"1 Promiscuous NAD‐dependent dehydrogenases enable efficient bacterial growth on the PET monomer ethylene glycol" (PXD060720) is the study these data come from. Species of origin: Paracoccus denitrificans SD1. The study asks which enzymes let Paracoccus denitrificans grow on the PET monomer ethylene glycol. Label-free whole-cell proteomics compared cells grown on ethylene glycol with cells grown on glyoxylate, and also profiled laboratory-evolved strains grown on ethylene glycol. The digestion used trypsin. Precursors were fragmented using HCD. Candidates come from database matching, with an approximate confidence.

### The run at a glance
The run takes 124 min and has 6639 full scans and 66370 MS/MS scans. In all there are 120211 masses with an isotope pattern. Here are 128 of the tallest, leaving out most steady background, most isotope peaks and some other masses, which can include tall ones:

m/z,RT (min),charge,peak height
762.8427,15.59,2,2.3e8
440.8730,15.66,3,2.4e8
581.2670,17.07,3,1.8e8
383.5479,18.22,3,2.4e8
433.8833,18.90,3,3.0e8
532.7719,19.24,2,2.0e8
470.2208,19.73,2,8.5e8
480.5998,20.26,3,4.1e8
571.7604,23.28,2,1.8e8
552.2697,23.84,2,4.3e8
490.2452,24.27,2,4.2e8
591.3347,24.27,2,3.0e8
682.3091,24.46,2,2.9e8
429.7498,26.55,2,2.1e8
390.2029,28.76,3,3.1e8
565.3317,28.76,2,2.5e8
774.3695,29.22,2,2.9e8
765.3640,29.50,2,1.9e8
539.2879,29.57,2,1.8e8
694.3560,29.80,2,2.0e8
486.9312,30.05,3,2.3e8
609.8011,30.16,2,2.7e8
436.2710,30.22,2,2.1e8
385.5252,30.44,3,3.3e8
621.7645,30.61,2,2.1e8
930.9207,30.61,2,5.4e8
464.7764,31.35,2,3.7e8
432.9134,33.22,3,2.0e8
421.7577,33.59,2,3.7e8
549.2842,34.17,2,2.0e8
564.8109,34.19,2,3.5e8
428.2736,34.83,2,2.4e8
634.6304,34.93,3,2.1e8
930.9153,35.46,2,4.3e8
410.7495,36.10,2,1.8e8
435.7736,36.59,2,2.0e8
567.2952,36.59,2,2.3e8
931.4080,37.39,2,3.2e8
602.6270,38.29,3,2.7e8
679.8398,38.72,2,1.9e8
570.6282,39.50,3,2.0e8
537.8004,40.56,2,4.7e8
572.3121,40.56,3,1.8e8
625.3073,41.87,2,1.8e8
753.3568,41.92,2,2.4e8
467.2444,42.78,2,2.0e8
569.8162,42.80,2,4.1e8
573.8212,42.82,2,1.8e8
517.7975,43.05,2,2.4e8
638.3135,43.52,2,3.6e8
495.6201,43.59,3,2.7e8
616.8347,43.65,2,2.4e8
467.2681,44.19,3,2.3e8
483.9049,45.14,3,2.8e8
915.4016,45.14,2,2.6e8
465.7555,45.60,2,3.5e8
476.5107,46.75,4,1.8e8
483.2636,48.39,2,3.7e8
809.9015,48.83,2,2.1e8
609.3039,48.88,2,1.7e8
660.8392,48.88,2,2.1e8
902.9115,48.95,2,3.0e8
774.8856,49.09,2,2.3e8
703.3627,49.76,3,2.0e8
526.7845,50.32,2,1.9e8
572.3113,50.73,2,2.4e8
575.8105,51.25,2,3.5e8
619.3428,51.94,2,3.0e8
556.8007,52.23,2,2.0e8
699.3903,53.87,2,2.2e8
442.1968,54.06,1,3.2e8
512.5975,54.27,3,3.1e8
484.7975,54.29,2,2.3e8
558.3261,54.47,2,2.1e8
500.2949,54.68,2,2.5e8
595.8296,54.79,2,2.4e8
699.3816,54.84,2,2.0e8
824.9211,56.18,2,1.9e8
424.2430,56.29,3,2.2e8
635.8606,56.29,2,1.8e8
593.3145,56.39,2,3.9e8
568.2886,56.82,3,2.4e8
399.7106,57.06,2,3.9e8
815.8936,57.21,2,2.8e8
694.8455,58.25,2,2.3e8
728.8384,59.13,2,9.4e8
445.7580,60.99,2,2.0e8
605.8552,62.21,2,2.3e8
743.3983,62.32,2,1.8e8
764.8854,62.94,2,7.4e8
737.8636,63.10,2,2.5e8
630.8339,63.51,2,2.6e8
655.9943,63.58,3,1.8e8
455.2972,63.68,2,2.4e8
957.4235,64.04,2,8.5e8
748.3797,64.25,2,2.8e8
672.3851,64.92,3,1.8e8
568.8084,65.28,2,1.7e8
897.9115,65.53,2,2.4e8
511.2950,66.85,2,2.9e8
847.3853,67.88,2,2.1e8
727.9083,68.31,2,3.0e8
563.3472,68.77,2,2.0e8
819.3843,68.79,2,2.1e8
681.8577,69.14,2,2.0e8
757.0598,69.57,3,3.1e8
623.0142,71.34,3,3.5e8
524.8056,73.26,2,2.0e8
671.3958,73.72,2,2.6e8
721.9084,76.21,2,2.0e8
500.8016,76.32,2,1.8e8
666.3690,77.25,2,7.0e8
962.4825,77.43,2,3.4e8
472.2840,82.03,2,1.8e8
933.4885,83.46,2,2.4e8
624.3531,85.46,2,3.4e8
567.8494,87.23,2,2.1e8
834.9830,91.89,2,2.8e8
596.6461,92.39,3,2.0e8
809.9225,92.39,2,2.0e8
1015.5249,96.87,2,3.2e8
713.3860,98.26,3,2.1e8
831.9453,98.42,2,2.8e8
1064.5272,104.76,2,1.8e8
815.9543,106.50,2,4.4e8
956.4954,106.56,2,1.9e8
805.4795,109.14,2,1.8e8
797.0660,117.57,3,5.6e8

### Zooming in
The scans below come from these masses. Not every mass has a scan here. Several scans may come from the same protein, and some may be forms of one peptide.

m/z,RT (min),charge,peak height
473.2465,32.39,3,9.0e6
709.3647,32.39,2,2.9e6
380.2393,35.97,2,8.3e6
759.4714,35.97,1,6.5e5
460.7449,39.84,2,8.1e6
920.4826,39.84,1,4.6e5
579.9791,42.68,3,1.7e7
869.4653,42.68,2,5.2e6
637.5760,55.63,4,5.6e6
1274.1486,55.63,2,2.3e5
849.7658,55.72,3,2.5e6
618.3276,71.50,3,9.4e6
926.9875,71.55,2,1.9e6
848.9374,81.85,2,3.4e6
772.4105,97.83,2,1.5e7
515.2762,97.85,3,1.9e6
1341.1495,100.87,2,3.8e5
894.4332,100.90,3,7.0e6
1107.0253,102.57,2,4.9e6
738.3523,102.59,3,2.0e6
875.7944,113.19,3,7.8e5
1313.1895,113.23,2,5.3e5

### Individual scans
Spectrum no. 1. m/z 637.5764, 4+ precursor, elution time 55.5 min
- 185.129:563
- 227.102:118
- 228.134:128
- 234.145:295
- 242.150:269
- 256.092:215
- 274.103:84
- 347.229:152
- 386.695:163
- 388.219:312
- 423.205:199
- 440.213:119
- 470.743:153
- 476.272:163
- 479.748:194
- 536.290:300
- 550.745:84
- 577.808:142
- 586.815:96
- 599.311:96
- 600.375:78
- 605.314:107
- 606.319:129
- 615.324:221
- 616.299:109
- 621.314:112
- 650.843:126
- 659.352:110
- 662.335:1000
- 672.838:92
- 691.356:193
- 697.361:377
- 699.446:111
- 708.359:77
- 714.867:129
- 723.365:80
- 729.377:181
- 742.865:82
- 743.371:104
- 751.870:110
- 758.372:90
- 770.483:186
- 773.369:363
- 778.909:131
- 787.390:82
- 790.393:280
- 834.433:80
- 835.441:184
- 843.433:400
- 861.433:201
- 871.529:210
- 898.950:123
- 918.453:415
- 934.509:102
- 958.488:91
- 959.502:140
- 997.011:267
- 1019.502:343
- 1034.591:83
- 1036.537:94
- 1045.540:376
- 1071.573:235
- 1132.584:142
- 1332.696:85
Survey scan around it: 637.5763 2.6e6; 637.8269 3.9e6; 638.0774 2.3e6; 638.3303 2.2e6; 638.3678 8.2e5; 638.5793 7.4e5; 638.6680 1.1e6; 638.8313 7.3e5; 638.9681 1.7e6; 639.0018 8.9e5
Candidates, best first:
* ALGSEPPAFAHHSLLTGAQGEELSK: firm, 99%
Peaks accounted for:
  234.145 y2
  347.229 y3
  476.272 y4
  605.314 y5
  662.335 y6
  790.393 y7
  861.433 y8
  918.453 y9
  1019.502 y10
  1132.584 y11
  1332.696 y13
  997.011 y19 2+
  1045.540 y20 2+
  697.361 y20 3+
  185.129 b2
  242.150 b3
  723.365 b8
  708.359 b14 2+
  773.369 y7-NH3
  386.695 y7-H2O 2+
  1036.537 y20-H2O 2+
  440.213 b5-H2O
  227.102 internal-EP
  256.092 internal-GSE-H2O
  274.103 internal-GSE
  621.314 internal-PPAFAH

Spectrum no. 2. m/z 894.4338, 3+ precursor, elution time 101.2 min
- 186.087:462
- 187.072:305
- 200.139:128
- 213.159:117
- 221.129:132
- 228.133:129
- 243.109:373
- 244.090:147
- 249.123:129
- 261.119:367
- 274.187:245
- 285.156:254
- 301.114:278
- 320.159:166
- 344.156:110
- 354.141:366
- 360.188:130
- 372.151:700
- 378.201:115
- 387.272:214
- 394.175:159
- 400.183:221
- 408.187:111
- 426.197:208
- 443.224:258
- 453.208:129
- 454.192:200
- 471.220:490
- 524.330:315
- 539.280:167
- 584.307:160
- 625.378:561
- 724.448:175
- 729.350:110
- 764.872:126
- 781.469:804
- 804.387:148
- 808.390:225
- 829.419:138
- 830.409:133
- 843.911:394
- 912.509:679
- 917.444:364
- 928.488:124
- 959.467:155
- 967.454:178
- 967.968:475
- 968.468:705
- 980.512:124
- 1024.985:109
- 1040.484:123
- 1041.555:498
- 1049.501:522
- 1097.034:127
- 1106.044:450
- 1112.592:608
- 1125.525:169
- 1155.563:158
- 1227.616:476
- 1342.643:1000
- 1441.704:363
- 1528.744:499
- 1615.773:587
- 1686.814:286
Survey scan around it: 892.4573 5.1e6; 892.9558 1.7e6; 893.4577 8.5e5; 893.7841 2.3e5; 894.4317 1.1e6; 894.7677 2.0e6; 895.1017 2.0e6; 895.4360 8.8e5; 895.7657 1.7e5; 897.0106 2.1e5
Candidates, best first:
* ADGQVLYTFASSVDDAEMGVTHIVR: firm, 99%
Peaks accounted for:
  274.187 y2
  387.272 y3
  524.330 y4
  625.378 y5
  724.448 y6
  781.469 y7
  912.509 y8
  1041.555 y9
  1112.592 y10
  1227.616 y11
  1342.643 y12
  1441.704 y13
  1528.744 y14
  764.872 y14 2+
  1615.773 y15
  808.390 y15 2+
  1686.814 y16
  843.911 y16 2+
  917.444 y17 2+
  967.968 y18 2+
  1049.501 y19 2+
  1106.044 y20 2+
  187.072 b2
  244.090 b3
  372.151 b4
  471.220 b5
  584.307 b6
  1097.034 y20-H2O 2+
  354.141 b4-H2O
  453.208 b5-H2O
  454.192 b5-NH3
  729.350 b7-H2O
  830.409 b8-H2O
  344.156 a4
  443.224 a5
  186.087 internal-GQ
  200.139 internal-QV-CO
  213.159 internal-VL
  221.129 internal-TF-CO
  228.133 internal-QV
  249.123 internal-TF
  285.156 internal-GQV
  301.114 internal-DGQ
  320.159 internal-TFA
  378.201 internal-LYT
  400.183 internal-DGQV
  968.468 y18 2+ M+1

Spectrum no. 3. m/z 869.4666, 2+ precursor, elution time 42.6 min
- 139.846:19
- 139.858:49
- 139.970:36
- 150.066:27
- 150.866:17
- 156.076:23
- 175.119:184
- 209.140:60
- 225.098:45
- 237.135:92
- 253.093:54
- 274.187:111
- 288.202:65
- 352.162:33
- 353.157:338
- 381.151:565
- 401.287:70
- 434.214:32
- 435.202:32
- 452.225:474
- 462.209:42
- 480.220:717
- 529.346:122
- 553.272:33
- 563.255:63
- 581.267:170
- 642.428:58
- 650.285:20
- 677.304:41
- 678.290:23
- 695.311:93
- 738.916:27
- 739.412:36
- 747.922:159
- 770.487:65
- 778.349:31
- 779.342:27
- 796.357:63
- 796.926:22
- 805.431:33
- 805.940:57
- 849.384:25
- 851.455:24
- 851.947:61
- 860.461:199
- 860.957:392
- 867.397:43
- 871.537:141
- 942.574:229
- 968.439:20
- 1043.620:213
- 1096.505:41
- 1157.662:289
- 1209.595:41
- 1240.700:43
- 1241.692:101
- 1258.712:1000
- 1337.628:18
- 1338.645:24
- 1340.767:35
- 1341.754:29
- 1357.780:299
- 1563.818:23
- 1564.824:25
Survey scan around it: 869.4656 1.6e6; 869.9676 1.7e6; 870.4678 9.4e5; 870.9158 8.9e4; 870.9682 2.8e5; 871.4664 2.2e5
Candidates, best first:
* GADHVTNTATQIQIIR: firm, 99%
Peaks accounted for:
  175.119 y1
  288.202 y2
  401.287 y3
  529.346 y4
  642.428 y5
  770.487 y6
  871.537 y7
  942.574 y8
  1043.620 y9
  1157.662 y10
  1258.712 y11
  1357.780 y12
  747.922 y13 2+
  805.431 y14 2+
  381.151 b4
  480.220 b5
  581.267 b6
  695.311 b7
  796.357 b8
  867.397 b9
  968.439 b10
  1096.505 b11
  1209.595 b12
  1563.818 b15
  1240.700 y11-H2O
  1241.692 y11-NH3
  738.916 y13-H2O 2+
  739.412 y13-NH3 2+
  796.926 y14-NH3 2+
  462.209 b5-H2O
  563.255 b6-H2O
  677.304 b7-H2O
  678.290 b7-NH3
  778.349 b8-H2O
  849.384 b9-H2O
  353.157 a4
  452.225 a5
  553.272 a6
  860.461 p-H2O 2+
  860.957 p-NH3 2+
  209.140 internal-HV-CO
  225.098 internal-DH-CO
  237.135 internal-HV
  253.093 internal-DH
  352.162 internal-DHV
  805.940 y14 2+ M+1
  1564.824 b15 M+1

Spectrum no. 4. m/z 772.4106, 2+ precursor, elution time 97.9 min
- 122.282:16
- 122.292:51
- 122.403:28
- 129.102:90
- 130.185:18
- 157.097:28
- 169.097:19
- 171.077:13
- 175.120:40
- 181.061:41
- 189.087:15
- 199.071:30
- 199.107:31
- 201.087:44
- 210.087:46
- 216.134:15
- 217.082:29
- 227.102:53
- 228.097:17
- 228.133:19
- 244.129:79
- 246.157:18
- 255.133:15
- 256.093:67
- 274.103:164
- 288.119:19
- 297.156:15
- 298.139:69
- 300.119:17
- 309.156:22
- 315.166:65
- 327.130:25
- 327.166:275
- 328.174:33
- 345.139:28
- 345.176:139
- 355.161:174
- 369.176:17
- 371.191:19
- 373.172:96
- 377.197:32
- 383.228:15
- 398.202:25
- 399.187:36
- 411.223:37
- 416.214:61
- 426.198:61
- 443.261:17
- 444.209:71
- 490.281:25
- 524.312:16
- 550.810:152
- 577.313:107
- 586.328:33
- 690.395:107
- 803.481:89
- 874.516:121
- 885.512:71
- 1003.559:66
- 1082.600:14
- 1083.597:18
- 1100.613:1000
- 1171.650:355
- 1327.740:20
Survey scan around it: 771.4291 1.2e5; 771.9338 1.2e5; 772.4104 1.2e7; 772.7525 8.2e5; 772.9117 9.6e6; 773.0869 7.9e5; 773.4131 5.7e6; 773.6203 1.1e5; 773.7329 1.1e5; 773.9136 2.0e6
Candidates, best first:
* ESGVAPEALLSLMAR: firm, 99%
Peaks accounted for:
  175.120 y1
  246.157 y2
  377.197 y3
  490.281 y4
  577.313 y5
  690.395 y6
  803.481 y7
  874.516 y8
  1003.559 y9
  1100.613 y10
  550.810 y10 2+
  1171.650 y11
  586.328 y11 2+
  1327.740 y13
  217.082 b2
  274.103 b3
  373.172 b4
  444.209 b5
  1082.600 y10-H2O
  199.071 b2-H2O
  256.093 b3-H2O
  355.161 b4-H2O
  426.198 b5-H2O
  189.087 a2
  345.176 a4
  416.214 a5
  129.102 internal-GV-CO
  157.097 internal-GV
  169.097 internal-AP
  199.107 internal-PE-CO
  201.087 internal-EA
  227.102 internal-PE
  228.133 internal-GVA
  244.129 internal-SGV
  298.139 internal-APE
  315.166 internal-SGVA
  369.176 internal-APEA
  411.223 internal-PEAL
  1083.597 y10-H2O M+1

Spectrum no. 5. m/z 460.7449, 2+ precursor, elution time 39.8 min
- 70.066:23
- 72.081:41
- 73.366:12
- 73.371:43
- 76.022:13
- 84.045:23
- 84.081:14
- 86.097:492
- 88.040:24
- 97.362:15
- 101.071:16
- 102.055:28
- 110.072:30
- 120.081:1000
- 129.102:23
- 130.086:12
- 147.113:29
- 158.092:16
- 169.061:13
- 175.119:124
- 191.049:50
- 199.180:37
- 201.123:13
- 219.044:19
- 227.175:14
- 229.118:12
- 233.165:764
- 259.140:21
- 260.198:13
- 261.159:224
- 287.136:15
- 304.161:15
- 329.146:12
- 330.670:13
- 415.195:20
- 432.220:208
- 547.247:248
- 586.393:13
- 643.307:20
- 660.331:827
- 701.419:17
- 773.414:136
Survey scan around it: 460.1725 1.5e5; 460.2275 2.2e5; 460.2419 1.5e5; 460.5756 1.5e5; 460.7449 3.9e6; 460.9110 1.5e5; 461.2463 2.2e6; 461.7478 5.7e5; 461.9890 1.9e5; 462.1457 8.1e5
Candidates, best first:
* FLLDQER: firm, 99%
Peaks accounted for:
  175.119 y1
  304.161 y2
  432.220 y3
  547.247 y4
  660.331 y5
  330.670 y5 2+
  773.414 y6
  261.159 b2
  158.092 y1-NH3
  287.136 y2-NH3
  415.195 y3-NH3
  643.307 y5-NH3
  233.165 a2
  199.180 internal-LL-CO
  201.123 internal-LD-CO
  227.175 internal-LL
  229.118 internal-LD
  84.045 imm. E-H2O
  86.097 imm. L/I
  88.040 imm. D
  101.071 imm. Q
  102.055 imm. E
  120.081 imm. F

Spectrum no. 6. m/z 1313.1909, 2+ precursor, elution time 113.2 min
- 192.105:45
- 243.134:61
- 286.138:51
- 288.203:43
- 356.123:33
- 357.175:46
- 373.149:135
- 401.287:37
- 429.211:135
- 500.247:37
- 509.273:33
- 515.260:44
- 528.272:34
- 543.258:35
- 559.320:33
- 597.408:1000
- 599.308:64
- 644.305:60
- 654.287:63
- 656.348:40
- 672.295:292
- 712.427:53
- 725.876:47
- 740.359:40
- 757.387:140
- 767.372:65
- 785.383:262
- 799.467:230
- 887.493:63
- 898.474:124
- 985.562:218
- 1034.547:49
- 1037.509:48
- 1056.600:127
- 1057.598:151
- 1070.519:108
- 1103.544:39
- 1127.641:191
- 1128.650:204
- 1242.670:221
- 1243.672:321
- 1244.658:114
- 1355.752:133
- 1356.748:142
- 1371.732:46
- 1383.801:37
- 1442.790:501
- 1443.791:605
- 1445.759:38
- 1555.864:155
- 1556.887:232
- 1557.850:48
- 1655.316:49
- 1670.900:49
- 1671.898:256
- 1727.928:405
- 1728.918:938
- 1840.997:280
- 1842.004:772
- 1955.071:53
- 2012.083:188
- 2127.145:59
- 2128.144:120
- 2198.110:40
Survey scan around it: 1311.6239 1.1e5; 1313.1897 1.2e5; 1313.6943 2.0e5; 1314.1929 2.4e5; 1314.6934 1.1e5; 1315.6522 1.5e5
Candidates, best first:
* IEWADGILGDISIDAASVSDPVLIR: firm, 99%
Peaks accounted for:
  288.203 y2
  401.287 y3
  597.408 y5
  712.427 y6
  799.467 y7
  985.562 y9
  1056.600 y10
  1127.641 y11
  1242.670 y12
  1355.752 y13
  1442.790 y14
  1555.864 y15
  1670.900 y16
  1727.928 y17
  1840.997 y18
  243.134 b2
  429.211 b3
  500.247 b4
  672.295 b6
  785.383 b7
  898.474 b8
  1070.519 b10
  654.287 b6-H2O
  767.372 b7-H2O
  644.305 a6
  757.387 a7
  286.138 internal-DGI
  357.175 internal-ADGI
  373.149 internal-WAD
  1057.598 y10 M+1
  1128.650 y11 M+1
  1243.672 y12 M+1
  1356.748 y13 M+1
  1443.791 y14 M+1

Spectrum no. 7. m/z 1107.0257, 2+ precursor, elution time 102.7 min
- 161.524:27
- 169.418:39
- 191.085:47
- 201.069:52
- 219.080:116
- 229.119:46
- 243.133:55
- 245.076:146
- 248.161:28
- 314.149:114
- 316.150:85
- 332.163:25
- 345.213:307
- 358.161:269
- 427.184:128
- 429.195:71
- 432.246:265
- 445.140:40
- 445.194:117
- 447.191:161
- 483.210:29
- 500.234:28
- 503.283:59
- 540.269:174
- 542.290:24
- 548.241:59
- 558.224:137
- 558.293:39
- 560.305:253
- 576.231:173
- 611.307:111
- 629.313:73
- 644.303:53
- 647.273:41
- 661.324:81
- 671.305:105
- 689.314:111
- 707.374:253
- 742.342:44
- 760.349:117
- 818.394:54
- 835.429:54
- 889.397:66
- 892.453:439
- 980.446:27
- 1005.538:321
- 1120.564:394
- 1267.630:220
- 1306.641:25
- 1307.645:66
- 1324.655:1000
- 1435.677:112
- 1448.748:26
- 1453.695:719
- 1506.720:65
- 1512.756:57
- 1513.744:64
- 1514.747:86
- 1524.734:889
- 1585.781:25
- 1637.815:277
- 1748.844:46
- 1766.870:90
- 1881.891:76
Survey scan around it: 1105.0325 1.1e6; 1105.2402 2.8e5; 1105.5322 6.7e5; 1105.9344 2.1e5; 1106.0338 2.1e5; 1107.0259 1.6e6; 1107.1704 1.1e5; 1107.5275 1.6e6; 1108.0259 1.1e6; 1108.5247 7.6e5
Candidates, best first:
* MSLDELAEGFDLGQFGASPTK: firm, 99%
Peaks accounted for:
  248.161 y2
  345.213 y3
  432.246 y4
  503.283 y5
  560.305 y6
  707.374 y7
  835.429 y8
  892.453 y9
  1005.538 y10
  1120.564 y11
  1267.630 y12
  1324.655 y13
  1453.695 y14
  1524.734 y15
  1637.815 y16
  1766.870 y17
  1881.891 y18
  219.080 b2
  332.163 b3
  447.191 b4
  576.231 b5
  689.314 b6
  760.349 b7
  889.397 b8
  542.290 y6-H2O
  1306.641 y13-H2O
  1435.677 y14-H2O
  1506.720 y15-H2O
  1748.844 y17-H2O
  201.069 b2-H2O
  558.224 b5-H2O
  671.305 b6-H2O
  742.342 b7-H2O
  191.085 a2
  548.241 a5
  661.324 a6
  229.119 internal-LD
  243.133 internal-EL
  245.076 internal-DE
  316.150 internal-SLD
  358.161 internal-LDE
  445.194 internal-SLDE

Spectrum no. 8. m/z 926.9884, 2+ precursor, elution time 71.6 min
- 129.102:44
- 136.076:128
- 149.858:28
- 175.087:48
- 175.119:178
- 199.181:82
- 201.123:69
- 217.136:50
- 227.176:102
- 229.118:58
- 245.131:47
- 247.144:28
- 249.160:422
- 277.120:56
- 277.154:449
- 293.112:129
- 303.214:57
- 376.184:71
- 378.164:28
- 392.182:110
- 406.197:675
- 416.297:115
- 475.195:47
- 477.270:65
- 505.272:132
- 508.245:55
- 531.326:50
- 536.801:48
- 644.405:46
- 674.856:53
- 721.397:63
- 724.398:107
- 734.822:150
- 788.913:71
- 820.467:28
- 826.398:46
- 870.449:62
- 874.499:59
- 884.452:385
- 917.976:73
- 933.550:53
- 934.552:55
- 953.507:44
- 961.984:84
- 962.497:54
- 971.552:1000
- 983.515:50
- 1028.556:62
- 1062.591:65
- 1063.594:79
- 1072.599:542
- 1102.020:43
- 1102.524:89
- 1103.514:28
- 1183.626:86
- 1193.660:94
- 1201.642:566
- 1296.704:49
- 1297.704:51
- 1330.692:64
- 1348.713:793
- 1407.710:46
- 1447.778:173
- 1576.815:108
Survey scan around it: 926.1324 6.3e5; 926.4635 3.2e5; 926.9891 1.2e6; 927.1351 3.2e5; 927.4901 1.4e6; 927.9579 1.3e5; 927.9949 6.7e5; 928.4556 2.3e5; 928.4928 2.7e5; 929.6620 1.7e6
Candidates, best first:
* LYEVFETPTELDLKR: firm, 99%
Peaks accounted for:
  175.119 y1
  303.214 y2
  416.297 y3
  531.326 y4
  644.405 y5
  874.499 y7
  971.552 y8
  1072.599 y9
  536.801 y9 2+
  1201.642 y10
  1348.713 y11
  674.856 y11 2+
  1447.778 y12
  724.398 y12 2+
  1576.815 y13
  788.913 y13 2+
  870.449 y14 2+
  277.154 b2
  406.197 b3
  477.270 y8-H2O 2+
  1183.626 y10-H2O
  1330.692 y11-H2O
  249.160 a2
  917.976 p-H2O 2+
  201.123 internal-EV-CO
  229.118 internal-EV
  247.144 internal-VF
  277.120 internal-FE
  293.112 internal-YE
  376.184 internal-EVF
  378.164 internal-FET
  392.182 internal-YEV
  136.076 imm. Y

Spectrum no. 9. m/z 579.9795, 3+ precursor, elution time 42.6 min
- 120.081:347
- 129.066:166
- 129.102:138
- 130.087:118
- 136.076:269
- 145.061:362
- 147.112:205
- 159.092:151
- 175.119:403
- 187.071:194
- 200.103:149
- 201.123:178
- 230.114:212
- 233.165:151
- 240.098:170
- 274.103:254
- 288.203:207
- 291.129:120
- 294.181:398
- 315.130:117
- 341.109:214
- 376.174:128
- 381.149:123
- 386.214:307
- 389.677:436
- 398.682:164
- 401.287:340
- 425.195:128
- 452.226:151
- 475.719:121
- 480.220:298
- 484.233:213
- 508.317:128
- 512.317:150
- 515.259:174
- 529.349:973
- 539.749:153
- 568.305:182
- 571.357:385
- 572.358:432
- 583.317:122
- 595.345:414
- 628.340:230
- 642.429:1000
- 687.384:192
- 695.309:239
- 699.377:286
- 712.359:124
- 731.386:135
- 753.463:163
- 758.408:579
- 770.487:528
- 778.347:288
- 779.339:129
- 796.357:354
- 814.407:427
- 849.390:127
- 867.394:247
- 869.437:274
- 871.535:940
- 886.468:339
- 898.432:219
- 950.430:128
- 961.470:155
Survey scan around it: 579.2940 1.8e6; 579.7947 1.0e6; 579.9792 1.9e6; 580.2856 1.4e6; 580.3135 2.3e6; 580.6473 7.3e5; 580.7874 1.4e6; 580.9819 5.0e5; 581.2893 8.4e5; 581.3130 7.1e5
The same neutral mass as scan 3, at another charge and at about the same time. Recurring here: scan 3's b9, y1, y2, y3, y4, y5, y6 and y7.
Candidates, best first:
* GADHVTNTATQIQIIR: firm, 99%
Peaks accounted for:
  175.119 y1
  288.203 y2
  401.287 y3
  529.349 y4
  642.429 y5
  770.487 y6
  871.535 y7
  129.066 b2
  381.149 b4
  480.220 b5
  695.309 b7
  796.357 b8
  398.682 b8 2+
  867.394 b9
  512.317 y4-NH3
  753.463 y6-NH3
  778.347 b8-H2O
  389.677 b8-H2O 2+
  849.390 b9-H2O
  425.195 b9-H2O 2+
  950.430 b10-H2O
  475.719 b10-H2O 2+
  539.749 b11-H2O 2+
  452.226 a5
  187.071 internal-AD
  201.123 internal-VT
  230.114 internal-TQ

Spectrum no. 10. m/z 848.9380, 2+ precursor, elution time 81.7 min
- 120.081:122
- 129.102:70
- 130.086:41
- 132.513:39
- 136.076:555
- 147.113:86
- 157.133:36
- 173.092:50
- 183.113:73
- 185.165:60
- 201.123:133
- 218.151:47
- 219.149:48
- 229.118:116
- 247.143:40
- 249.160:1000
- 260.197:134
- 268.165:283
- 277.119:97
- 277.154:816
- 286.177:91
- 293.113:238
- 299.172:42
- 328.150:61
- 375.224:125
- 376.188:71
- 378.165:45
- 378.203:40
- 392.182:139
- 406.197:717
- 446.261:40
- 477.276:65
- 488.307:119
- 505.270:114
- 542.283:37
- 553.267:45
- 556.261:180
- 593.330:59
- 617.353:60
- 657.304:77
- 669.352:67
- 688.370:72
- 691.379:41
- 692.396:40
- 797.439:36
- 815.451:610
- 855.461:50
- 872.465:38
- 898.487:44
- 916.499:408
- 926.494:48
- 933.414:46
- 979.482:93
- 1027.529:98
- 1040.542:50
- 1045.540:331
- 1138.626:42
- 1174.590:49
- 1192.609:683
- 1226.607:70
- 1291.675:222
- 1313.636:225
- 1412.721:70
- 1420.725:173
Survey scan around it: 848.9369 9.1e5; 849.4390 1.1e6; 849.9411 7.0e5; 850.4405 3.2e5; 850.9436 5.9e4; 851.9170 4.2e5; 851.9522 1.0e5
Compared with scan 8, this peptide measures about 156.10 Da lighter. The peaks in common include scan 8's b2 and b3. Moved by the same mass: that scan's y2 to 147.113 (y1 here), y3 to 260.197 (y2 here), y4 to 375.224 (y3 here), y5 to 488.307 (y4 here), y8 to 815.451 (y7 here).
Candidates, best first:
* LYEVFETPTELDLK: firm, 99%
Peaks accounted for:
  147.113 y1
  260.197 y2
  375.224 y3
  488.307 y4
  617.353 y5
  815.451 y7
  916.499 y8
  1045.540 y9
  1192.609 y10
  1291.675 y11
  1420.725 y12
  277.154 b2
  406.197 b3
  505.270 b4
  979.482 b8
  129.102 y1-H2O
  130.086 y1-NH3
  797.439 y7-H2O
  898.487 y8-H2O
  1027.529 y9-H2O
  1174.590 y10-H2O
  249.160 a2
  378.203 a3
  201.123 internal-EV-CO
  219.149 internal-VF-CO
  229.118 internal-EV
  247.143 internal-VF
  277.119 internal-FE
  293.113 internal-YE
  328.150 internal-ETP
  376.188 internal-EVF
  378.165 internal-FET
  392.182 internal-YEV
  556.261 internal-PTELD
  120.081 imm. F
  136.076 imm. Y

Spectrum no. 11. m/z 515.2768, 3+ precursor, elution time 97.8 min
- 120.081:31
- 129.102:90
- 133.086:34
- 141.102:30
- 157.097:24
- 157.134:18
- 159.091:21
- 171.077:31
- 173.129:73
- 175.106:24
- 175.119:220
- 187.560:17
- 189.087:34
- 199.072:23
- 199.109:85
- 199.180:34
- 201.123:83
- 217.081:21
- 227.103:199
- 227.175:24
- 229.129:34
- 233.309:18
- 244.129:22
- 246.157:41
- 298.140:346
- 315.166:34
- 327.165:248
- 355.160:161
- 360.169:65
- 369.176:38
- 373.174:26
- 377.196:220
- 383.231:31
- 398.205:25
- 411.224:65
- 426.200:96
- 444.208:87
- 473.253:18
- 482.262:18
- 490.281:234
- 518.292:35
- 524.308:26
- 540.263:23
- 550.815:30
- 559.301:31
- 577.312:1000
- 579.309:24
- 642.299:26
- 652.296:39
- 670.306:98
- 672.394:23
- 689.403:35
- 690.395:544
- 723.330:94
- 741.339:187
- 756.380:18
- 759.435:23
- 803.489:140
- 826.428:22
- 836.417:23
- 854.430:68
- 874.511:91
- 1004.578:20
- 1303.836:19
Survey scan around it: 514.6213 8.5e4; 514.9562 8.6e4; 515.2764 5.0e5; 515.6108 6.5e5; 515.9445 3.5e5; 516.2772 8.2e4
The same neutral mass as scan 4, at another charge and at about the same time. Recurring here: that scan's y2, y3, y4, y5, y6, y7, y8 and y10 2+.
Candidates, best first:
* ESGVAPEALLSLMAR: firm, 98%
Peaks accounted for:
  175.119 y1
  246.157 y2
  377.196 y3
  490.281 y4
  577.312 y5
  690.395 y6
  803.489 y7
  874.511 y8
  550.815 y10 2+
  217.081 b2
  373.174 b4
  444.208 b5
  670.306 b7
  741.339 b8
  854.430 b9
  229.129 y2-NH3
  360.169 y3-NH3
  473.253 y4-NH3
  559.301 y5-H2O
  672.394 y6-H2O
  199.072 b2-H2O
  355.160 b4-H2O
  426.200 b5-H2O
  652.296 b7-H2O
  723.330 b8-H2O
  836.417 b9-H2O
  189.087 a2
  826.428 a9
  129.102 internal-GV-CO
  157.097 internal-GV
  173.129 internal-LS-CO
  199.109 internal-PE-CO
  199.180 internal-LL-CO
  201.123 internal-LS
  227.103 internal-PE
  227.175 internal-LL
  244.129 internal-SGV
  298.140 internal-APE
  315.166 internal-SGVA
  369.176 internal-APEA
  411.224 internal-PEAL
  524.308 internal-PEALL

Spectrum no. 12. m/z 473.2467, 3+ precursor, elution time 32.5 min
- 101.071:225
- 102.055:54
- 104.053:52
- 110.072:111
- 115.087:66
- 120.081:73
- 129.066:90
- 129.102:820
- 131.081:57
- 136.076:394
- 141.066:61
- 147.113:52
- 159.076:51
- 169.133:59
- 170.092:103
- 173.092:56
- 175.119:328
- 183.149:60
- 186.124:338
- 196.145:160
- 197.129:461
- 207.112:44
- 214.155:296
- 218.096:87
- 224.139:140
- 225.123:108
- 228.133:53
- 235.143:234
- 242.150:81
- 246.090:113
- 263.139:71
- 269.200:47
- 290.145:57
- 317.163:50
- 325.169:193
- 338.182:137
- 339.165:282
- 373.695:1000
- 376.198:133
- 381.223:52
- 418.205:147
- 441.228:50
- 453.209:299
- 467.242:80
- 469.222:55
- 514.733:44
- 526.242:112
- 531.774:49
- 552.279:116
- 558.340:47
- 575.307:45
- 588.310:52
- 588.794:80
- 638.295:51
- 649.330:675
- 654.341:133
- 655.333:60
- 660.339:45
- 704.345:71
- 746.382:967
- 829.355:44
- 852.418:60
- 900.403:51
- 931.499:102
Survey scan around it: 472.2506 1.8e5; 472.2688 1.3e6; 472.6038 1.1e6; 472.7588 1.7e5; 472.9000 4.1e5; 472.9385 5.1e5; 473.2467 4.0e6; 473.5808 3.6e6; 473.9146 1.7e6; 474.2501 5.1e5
Candidates, best first:
* QLNMGKPPVYDR: firm, 99%
Peaks accounted for:
  175.119 y1
  290.145 y2
  453.209 y3
  552.279 y4
  649.330 y5
  325.169 y5 2+
  746.382 y6
  373.695 y6 2+
  931.499 y8
  531.774 y9 2+
  588.794 y10 2+
  242.150 b2
  224.139 b2-H2O
  225.123 b2-NH3
  338.182 b3-H2O
  339.165 b3-NH3
  469.222 b4-H2O
  526.242 b5-H2O
  654.341 b6-H2O
  376.198 b7-H2O 2+
  101.071 a1
  214.155 a2
  467.242 p-H2O 3+
  169.133 internal-PV-CO
  186.124 internal-GK
  197.129 internal-PV
  218.096 internal-NM-CO
  228.133 internal-LN
  235.143 internal-VY-CO
  246.090 internal-NM
  263.139 internal-VY
  317.163 internal-MGK
  104.053 imm. M
  136.076 imm. Y

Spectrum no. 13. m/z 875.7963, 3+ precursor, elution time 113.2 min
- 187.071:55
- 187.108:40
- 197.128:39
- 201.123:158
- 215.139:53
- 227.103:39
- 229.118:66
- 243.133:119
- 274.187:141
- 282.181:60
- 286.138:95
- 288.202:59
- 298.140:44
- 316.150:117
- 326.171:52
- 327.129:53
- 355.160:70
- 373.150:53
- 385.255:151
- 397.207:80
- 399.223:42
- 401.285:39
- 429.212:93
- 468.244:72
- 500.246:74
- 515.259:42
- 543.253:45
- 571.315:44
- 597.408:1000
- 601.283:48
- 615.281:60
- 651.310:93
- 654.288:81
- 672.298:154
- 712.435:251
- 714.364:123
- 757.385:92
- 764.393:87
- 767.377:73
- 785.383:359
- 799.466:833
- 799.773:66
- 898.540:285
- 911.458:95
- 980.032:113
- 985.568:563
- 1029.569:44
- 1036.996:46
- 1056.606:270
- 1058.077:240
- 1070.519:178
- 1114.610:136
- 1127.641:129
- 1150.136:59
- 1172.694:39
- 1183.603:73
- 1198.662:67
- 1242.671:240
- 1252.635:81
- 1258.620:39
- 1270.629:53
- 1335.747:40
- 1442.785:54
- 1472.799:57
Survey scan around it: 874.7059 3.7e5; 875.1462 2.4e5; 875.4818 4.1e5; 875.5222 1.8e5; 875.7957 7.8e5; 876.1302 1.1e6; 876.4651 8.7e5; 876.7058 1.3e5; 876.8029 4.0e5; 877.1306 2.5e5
The same neutral mass as scan 6, at another charge and at about the same time. Recurring here: that scan's y5, y6, y7, y9, y10, y11, y12 and y14.
Candidates, best first:
* IEWADGILGDISIDAASVSDPVLIR: firm, 99%
Peaks accounted for:
  288.202 y2
  401.285 y3
  597.408 y5
  712.435 y6
  799.466 y7
  898.540 y8
  985.568 y9
  1056.606 y10
  1127.641 y11
  1242.671 y12
  1442.785 y14
  243.133 b2
  429.212 b3
  500.246 b4
  615.281 b5
  672.298 b6
  785.383 b7
  1070.519 b10
  1183.603 b11
  1270.629 b12
  654.288 b6-H2O
  767.377 b7-H2O
  1252.635 b12-H2O
  215.139 a2
  757.385 a7
  187.071 internal-AD
  187.108 internal-SV
  197.128 internal-PV
  201.123 internal-IS
  229.118 internal-DI
  286.138 internal-DGI
  298.140 internal-DIS-H2O
  316.150 internal-DIS
  373.150 internal-WAD
  399.223 internal-DGIL

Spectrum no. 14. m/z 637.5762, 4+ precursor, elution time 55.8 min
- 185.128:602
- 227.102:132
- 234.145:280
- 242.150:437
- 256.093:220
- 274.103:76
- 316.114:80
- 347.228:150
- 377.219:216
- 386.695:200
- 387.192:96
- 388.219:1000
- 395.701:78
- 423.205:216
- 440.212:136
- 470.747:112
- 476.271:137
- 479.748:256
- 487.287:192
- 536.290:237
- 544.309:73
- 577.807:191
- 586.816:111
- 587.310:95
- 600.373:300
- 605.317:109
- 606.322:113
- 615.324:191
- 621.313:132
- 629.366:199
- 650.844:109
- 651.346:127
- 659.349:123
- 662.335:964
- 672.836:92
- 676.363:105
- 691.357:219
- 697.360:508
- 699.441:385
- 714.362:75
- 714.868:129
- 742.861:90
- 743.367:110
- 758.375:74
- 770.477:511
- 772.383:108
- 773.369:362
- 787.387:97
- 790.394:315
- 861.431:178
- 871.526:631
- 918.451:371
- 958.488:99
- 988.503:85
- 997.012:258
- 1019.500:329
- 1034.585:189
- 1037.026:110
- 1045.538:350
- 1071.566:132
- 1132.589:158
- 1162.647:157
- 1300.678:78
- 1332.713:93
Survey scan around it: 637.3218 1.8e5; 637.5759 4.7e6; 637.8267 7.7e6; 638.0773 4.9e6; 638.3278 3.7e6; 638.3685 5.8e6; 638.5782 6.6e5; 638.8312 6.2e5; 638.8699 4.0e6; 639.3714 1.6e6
The same precursor as scan 1 and at about the same time. Recurring here: scan 1's y7, y8, y9, y10, y11, y19 2+, y20 2+ and y20 3+.
Candidates, best first:
* ALGSEPPAFAHHSLLTGAQGEELSK: firm, 99%
Peaks accounted for:
  234.145 y2
  347.228 y3
  476.271 y4
  605.317 y5
  662.335 y6
  790.394 y7
  395.701 y7 2+
  861.431 y8
  918.451 y9
  1019.500 y10
  1132.589 y11
  997.012 y19 2+
  1045.538 y20 2+
  697.360 y20 3+
  185.128 b2
  242.150 b3
  772.383 y7-H2O
  773.369 y7-NH3
  386.695 y7-H2O 2+
  387.192 y7-NH3 2+
  988.503 y19-NH3 2+
  1037.026 y20-NH3 2+
  440.212 b5-H2O
  227.102 internal-EP
  256.093 internal-GSE-H2O
  274.103 internal-GSE
  316.114 internal-GEE
  621.313 internal-PPAFAH

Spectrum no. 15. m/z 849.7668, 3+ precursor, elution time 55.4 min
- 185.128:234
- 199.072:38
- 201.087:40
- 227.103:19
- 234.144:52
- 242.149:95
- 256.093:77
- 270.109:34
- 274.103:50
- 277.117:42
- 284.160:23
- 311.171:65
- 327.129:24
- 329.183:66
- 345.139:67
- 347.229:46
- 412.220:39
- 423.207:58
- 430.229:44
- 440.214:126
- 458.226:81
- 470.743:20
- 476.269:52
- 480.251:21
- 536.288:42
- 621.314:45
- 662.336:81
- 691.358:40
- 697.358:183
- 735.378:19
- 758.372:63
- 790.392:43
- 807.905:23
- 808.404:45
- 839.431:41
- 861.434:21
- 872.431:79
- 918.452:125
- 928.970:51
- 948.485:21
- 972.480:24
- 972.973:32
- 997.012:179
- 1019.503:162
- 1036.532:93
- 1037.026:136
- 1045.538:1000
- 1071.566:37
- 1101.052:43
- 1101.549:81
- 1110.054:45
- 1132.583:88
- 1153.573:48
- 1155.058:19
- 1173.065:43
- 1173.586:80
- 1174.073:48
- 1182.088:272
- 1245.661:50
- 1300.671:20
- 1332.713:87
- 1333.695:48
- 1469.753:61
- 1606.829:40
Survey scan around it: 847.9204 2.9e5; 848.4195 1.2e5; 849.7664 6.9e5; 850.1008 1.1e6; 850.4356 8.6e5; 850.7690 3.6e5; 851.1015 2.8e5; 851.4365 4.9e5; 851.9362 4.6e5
The same neutral mass as scan 1, in a different charge state and at about the same time. Shared peaks include scan 1's y7, y8, y9, y10, y11, y13, y19 2+ and y20 2+.
Candidates, best first:
* ALGSEPPAFAHHSLLTGAQGEELSK: firm, 99%
Peaks accounted for:
  234.144 y2
  347.229 y3
  476.269 y4
  662.336 y6
  790.392 y7
  861.434 y8
  918.452 y9
  1019.503 y10
  1132.583 y11
  1245.661 y12
  1332.713 y13
  1469.753 y14
  735.378 y14 2+
  1606.829 y15
  839.431 y16 2+
  948.485 y18 2+
  997.012 y19 2+
  1045.538 y20 2+
  1110.054 y21 2+
  1153.573 y22 2+
  1182.088 y23 2+
  185.128 b2
  242.149 b3
  329.183 b4
  458.226 b5
  1101.052 b22 2+
  1037.026 y20-NH3 2+
  1101.549 y21-NH3 2+
  1173.065 y23-H2O 2+
  1173.586 y23-NH3 2+
  311.171 b4-H2O
  440.214 b5-H2O
  430.229 a5
  227.103 internal-EP
  256.093 internal-GSE-H2O
  274.103 internal-GSE
  621.314 internal-PPAFAH

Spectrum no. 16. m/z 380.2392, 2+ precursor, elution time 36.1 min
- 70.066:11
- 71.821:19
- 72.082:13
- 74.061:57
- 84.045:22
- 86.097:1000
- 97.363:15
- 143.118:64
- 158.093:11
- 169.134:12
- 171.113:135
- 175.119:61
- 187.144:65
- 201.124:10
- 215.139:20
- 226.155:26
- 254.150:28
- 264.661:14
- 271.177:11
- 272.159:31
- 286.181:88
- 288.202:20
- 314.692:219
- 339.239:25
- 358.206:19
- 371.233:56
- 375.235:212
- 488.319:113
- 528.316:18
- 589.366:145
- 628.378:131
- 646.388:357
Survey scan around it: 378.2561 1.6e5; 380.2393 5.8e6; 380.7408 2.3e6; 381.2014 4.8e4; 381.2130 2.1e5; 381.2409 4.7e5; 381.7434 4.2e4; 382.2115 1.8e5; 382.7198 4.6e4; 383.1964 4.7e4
Candidates, best first:
* LGTLSIR: firm, 99%
Peaks accounted for:
  175.119 y1
  288.202 y2
  375.235 y3
  488.319 y4
  589.366 y5
  646.388 y6
  171.113 b2
  272.159 b3
  158.093 y1-NH3
  271.177 y2-NH3
  358.206 y3-NH3
  286.181 y5-H2O 2+
  628.378 y6-H2O
  314.692 y6-H2O 2+
  254.150 b3-H2O
  143.118 a2
  371.233 p-H2O 2+
  187.144 internal-TL-CO
  201.124 internal-LS
  215.139 internal-TL
  74.061 imm. T
  86.097 imm. L/I

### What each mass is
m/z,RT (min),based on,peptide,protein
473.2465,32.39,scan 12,QLNMGKPPVYDR,gltX1
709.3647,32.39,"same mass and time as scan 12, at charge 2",QLNMGKPPVYDR,gltX1
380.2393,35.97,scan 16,LGTLSIR,gltX1
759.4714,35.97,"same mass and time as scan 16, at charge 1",LGTLSIR,gltX1
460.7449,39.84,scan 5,FLLDQER,gltX1
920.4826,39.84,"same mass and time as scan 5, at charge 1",FLLDQER,gltX1
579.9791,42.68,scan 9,GADHVTNTATQIQIIR,gltX1
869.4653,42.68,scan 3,GADHVTNTATQIQIIR,gltX1
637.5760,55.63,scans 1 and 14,ALGSEPPAFAHHSLLTGAQGEELSK,gltX1
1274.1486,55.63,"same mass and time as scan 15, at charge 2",ALGSEPPAFAHHSLLTGAQGEELSK,gltX1
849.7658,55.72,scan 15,ALGSEPPAFAHHSLLTGAQGEELSK,gltX1
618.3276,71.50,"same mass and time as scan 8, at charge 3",LYEVFETPTELDLKR,gltX1
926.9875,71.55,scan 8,LYEVFETPTELDLKR,gltX1
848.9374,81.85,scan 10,LYEVFETPTELDLK,gltX1
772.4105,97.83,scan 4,ESGVAPEALLSLMAR,gltX1
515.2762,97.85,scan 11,ESGVAPEALLSLMAR,gltX1
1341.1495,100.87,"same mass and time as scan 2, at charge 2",ADGQVLYTFASSVDDAEMGVTHIVR,gltX1
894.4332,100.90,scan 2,ADGQVLYTFASSVDDAEMGVTHIVR,gltX1
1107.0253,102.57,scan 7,MSLDELAEGFDLGQFGASPTK,gltX1
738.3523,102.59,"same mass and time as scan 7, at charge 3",MSLDELAEGFDLGQFGASPTK,gltX1
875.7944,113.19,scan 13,IEWADGILGDISIDAASVSDPVLIR,gltX1
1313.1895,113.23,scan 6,IEWADGILGDISIDAASVSDPVLIR,gltX1

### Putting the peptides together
- Scans 1, 2, 3, 4, 5, 6, 7, 8, 9, 10, 11, 12, 13, 14, 15 and 16: 11 peptides of Glutamate--tRNA ligase 1 (gltX1, A1B0F1). These scans cover residues 93-107, 110-121, 145-242, 244-250, 254-268 and 279-299 of its 441 residues.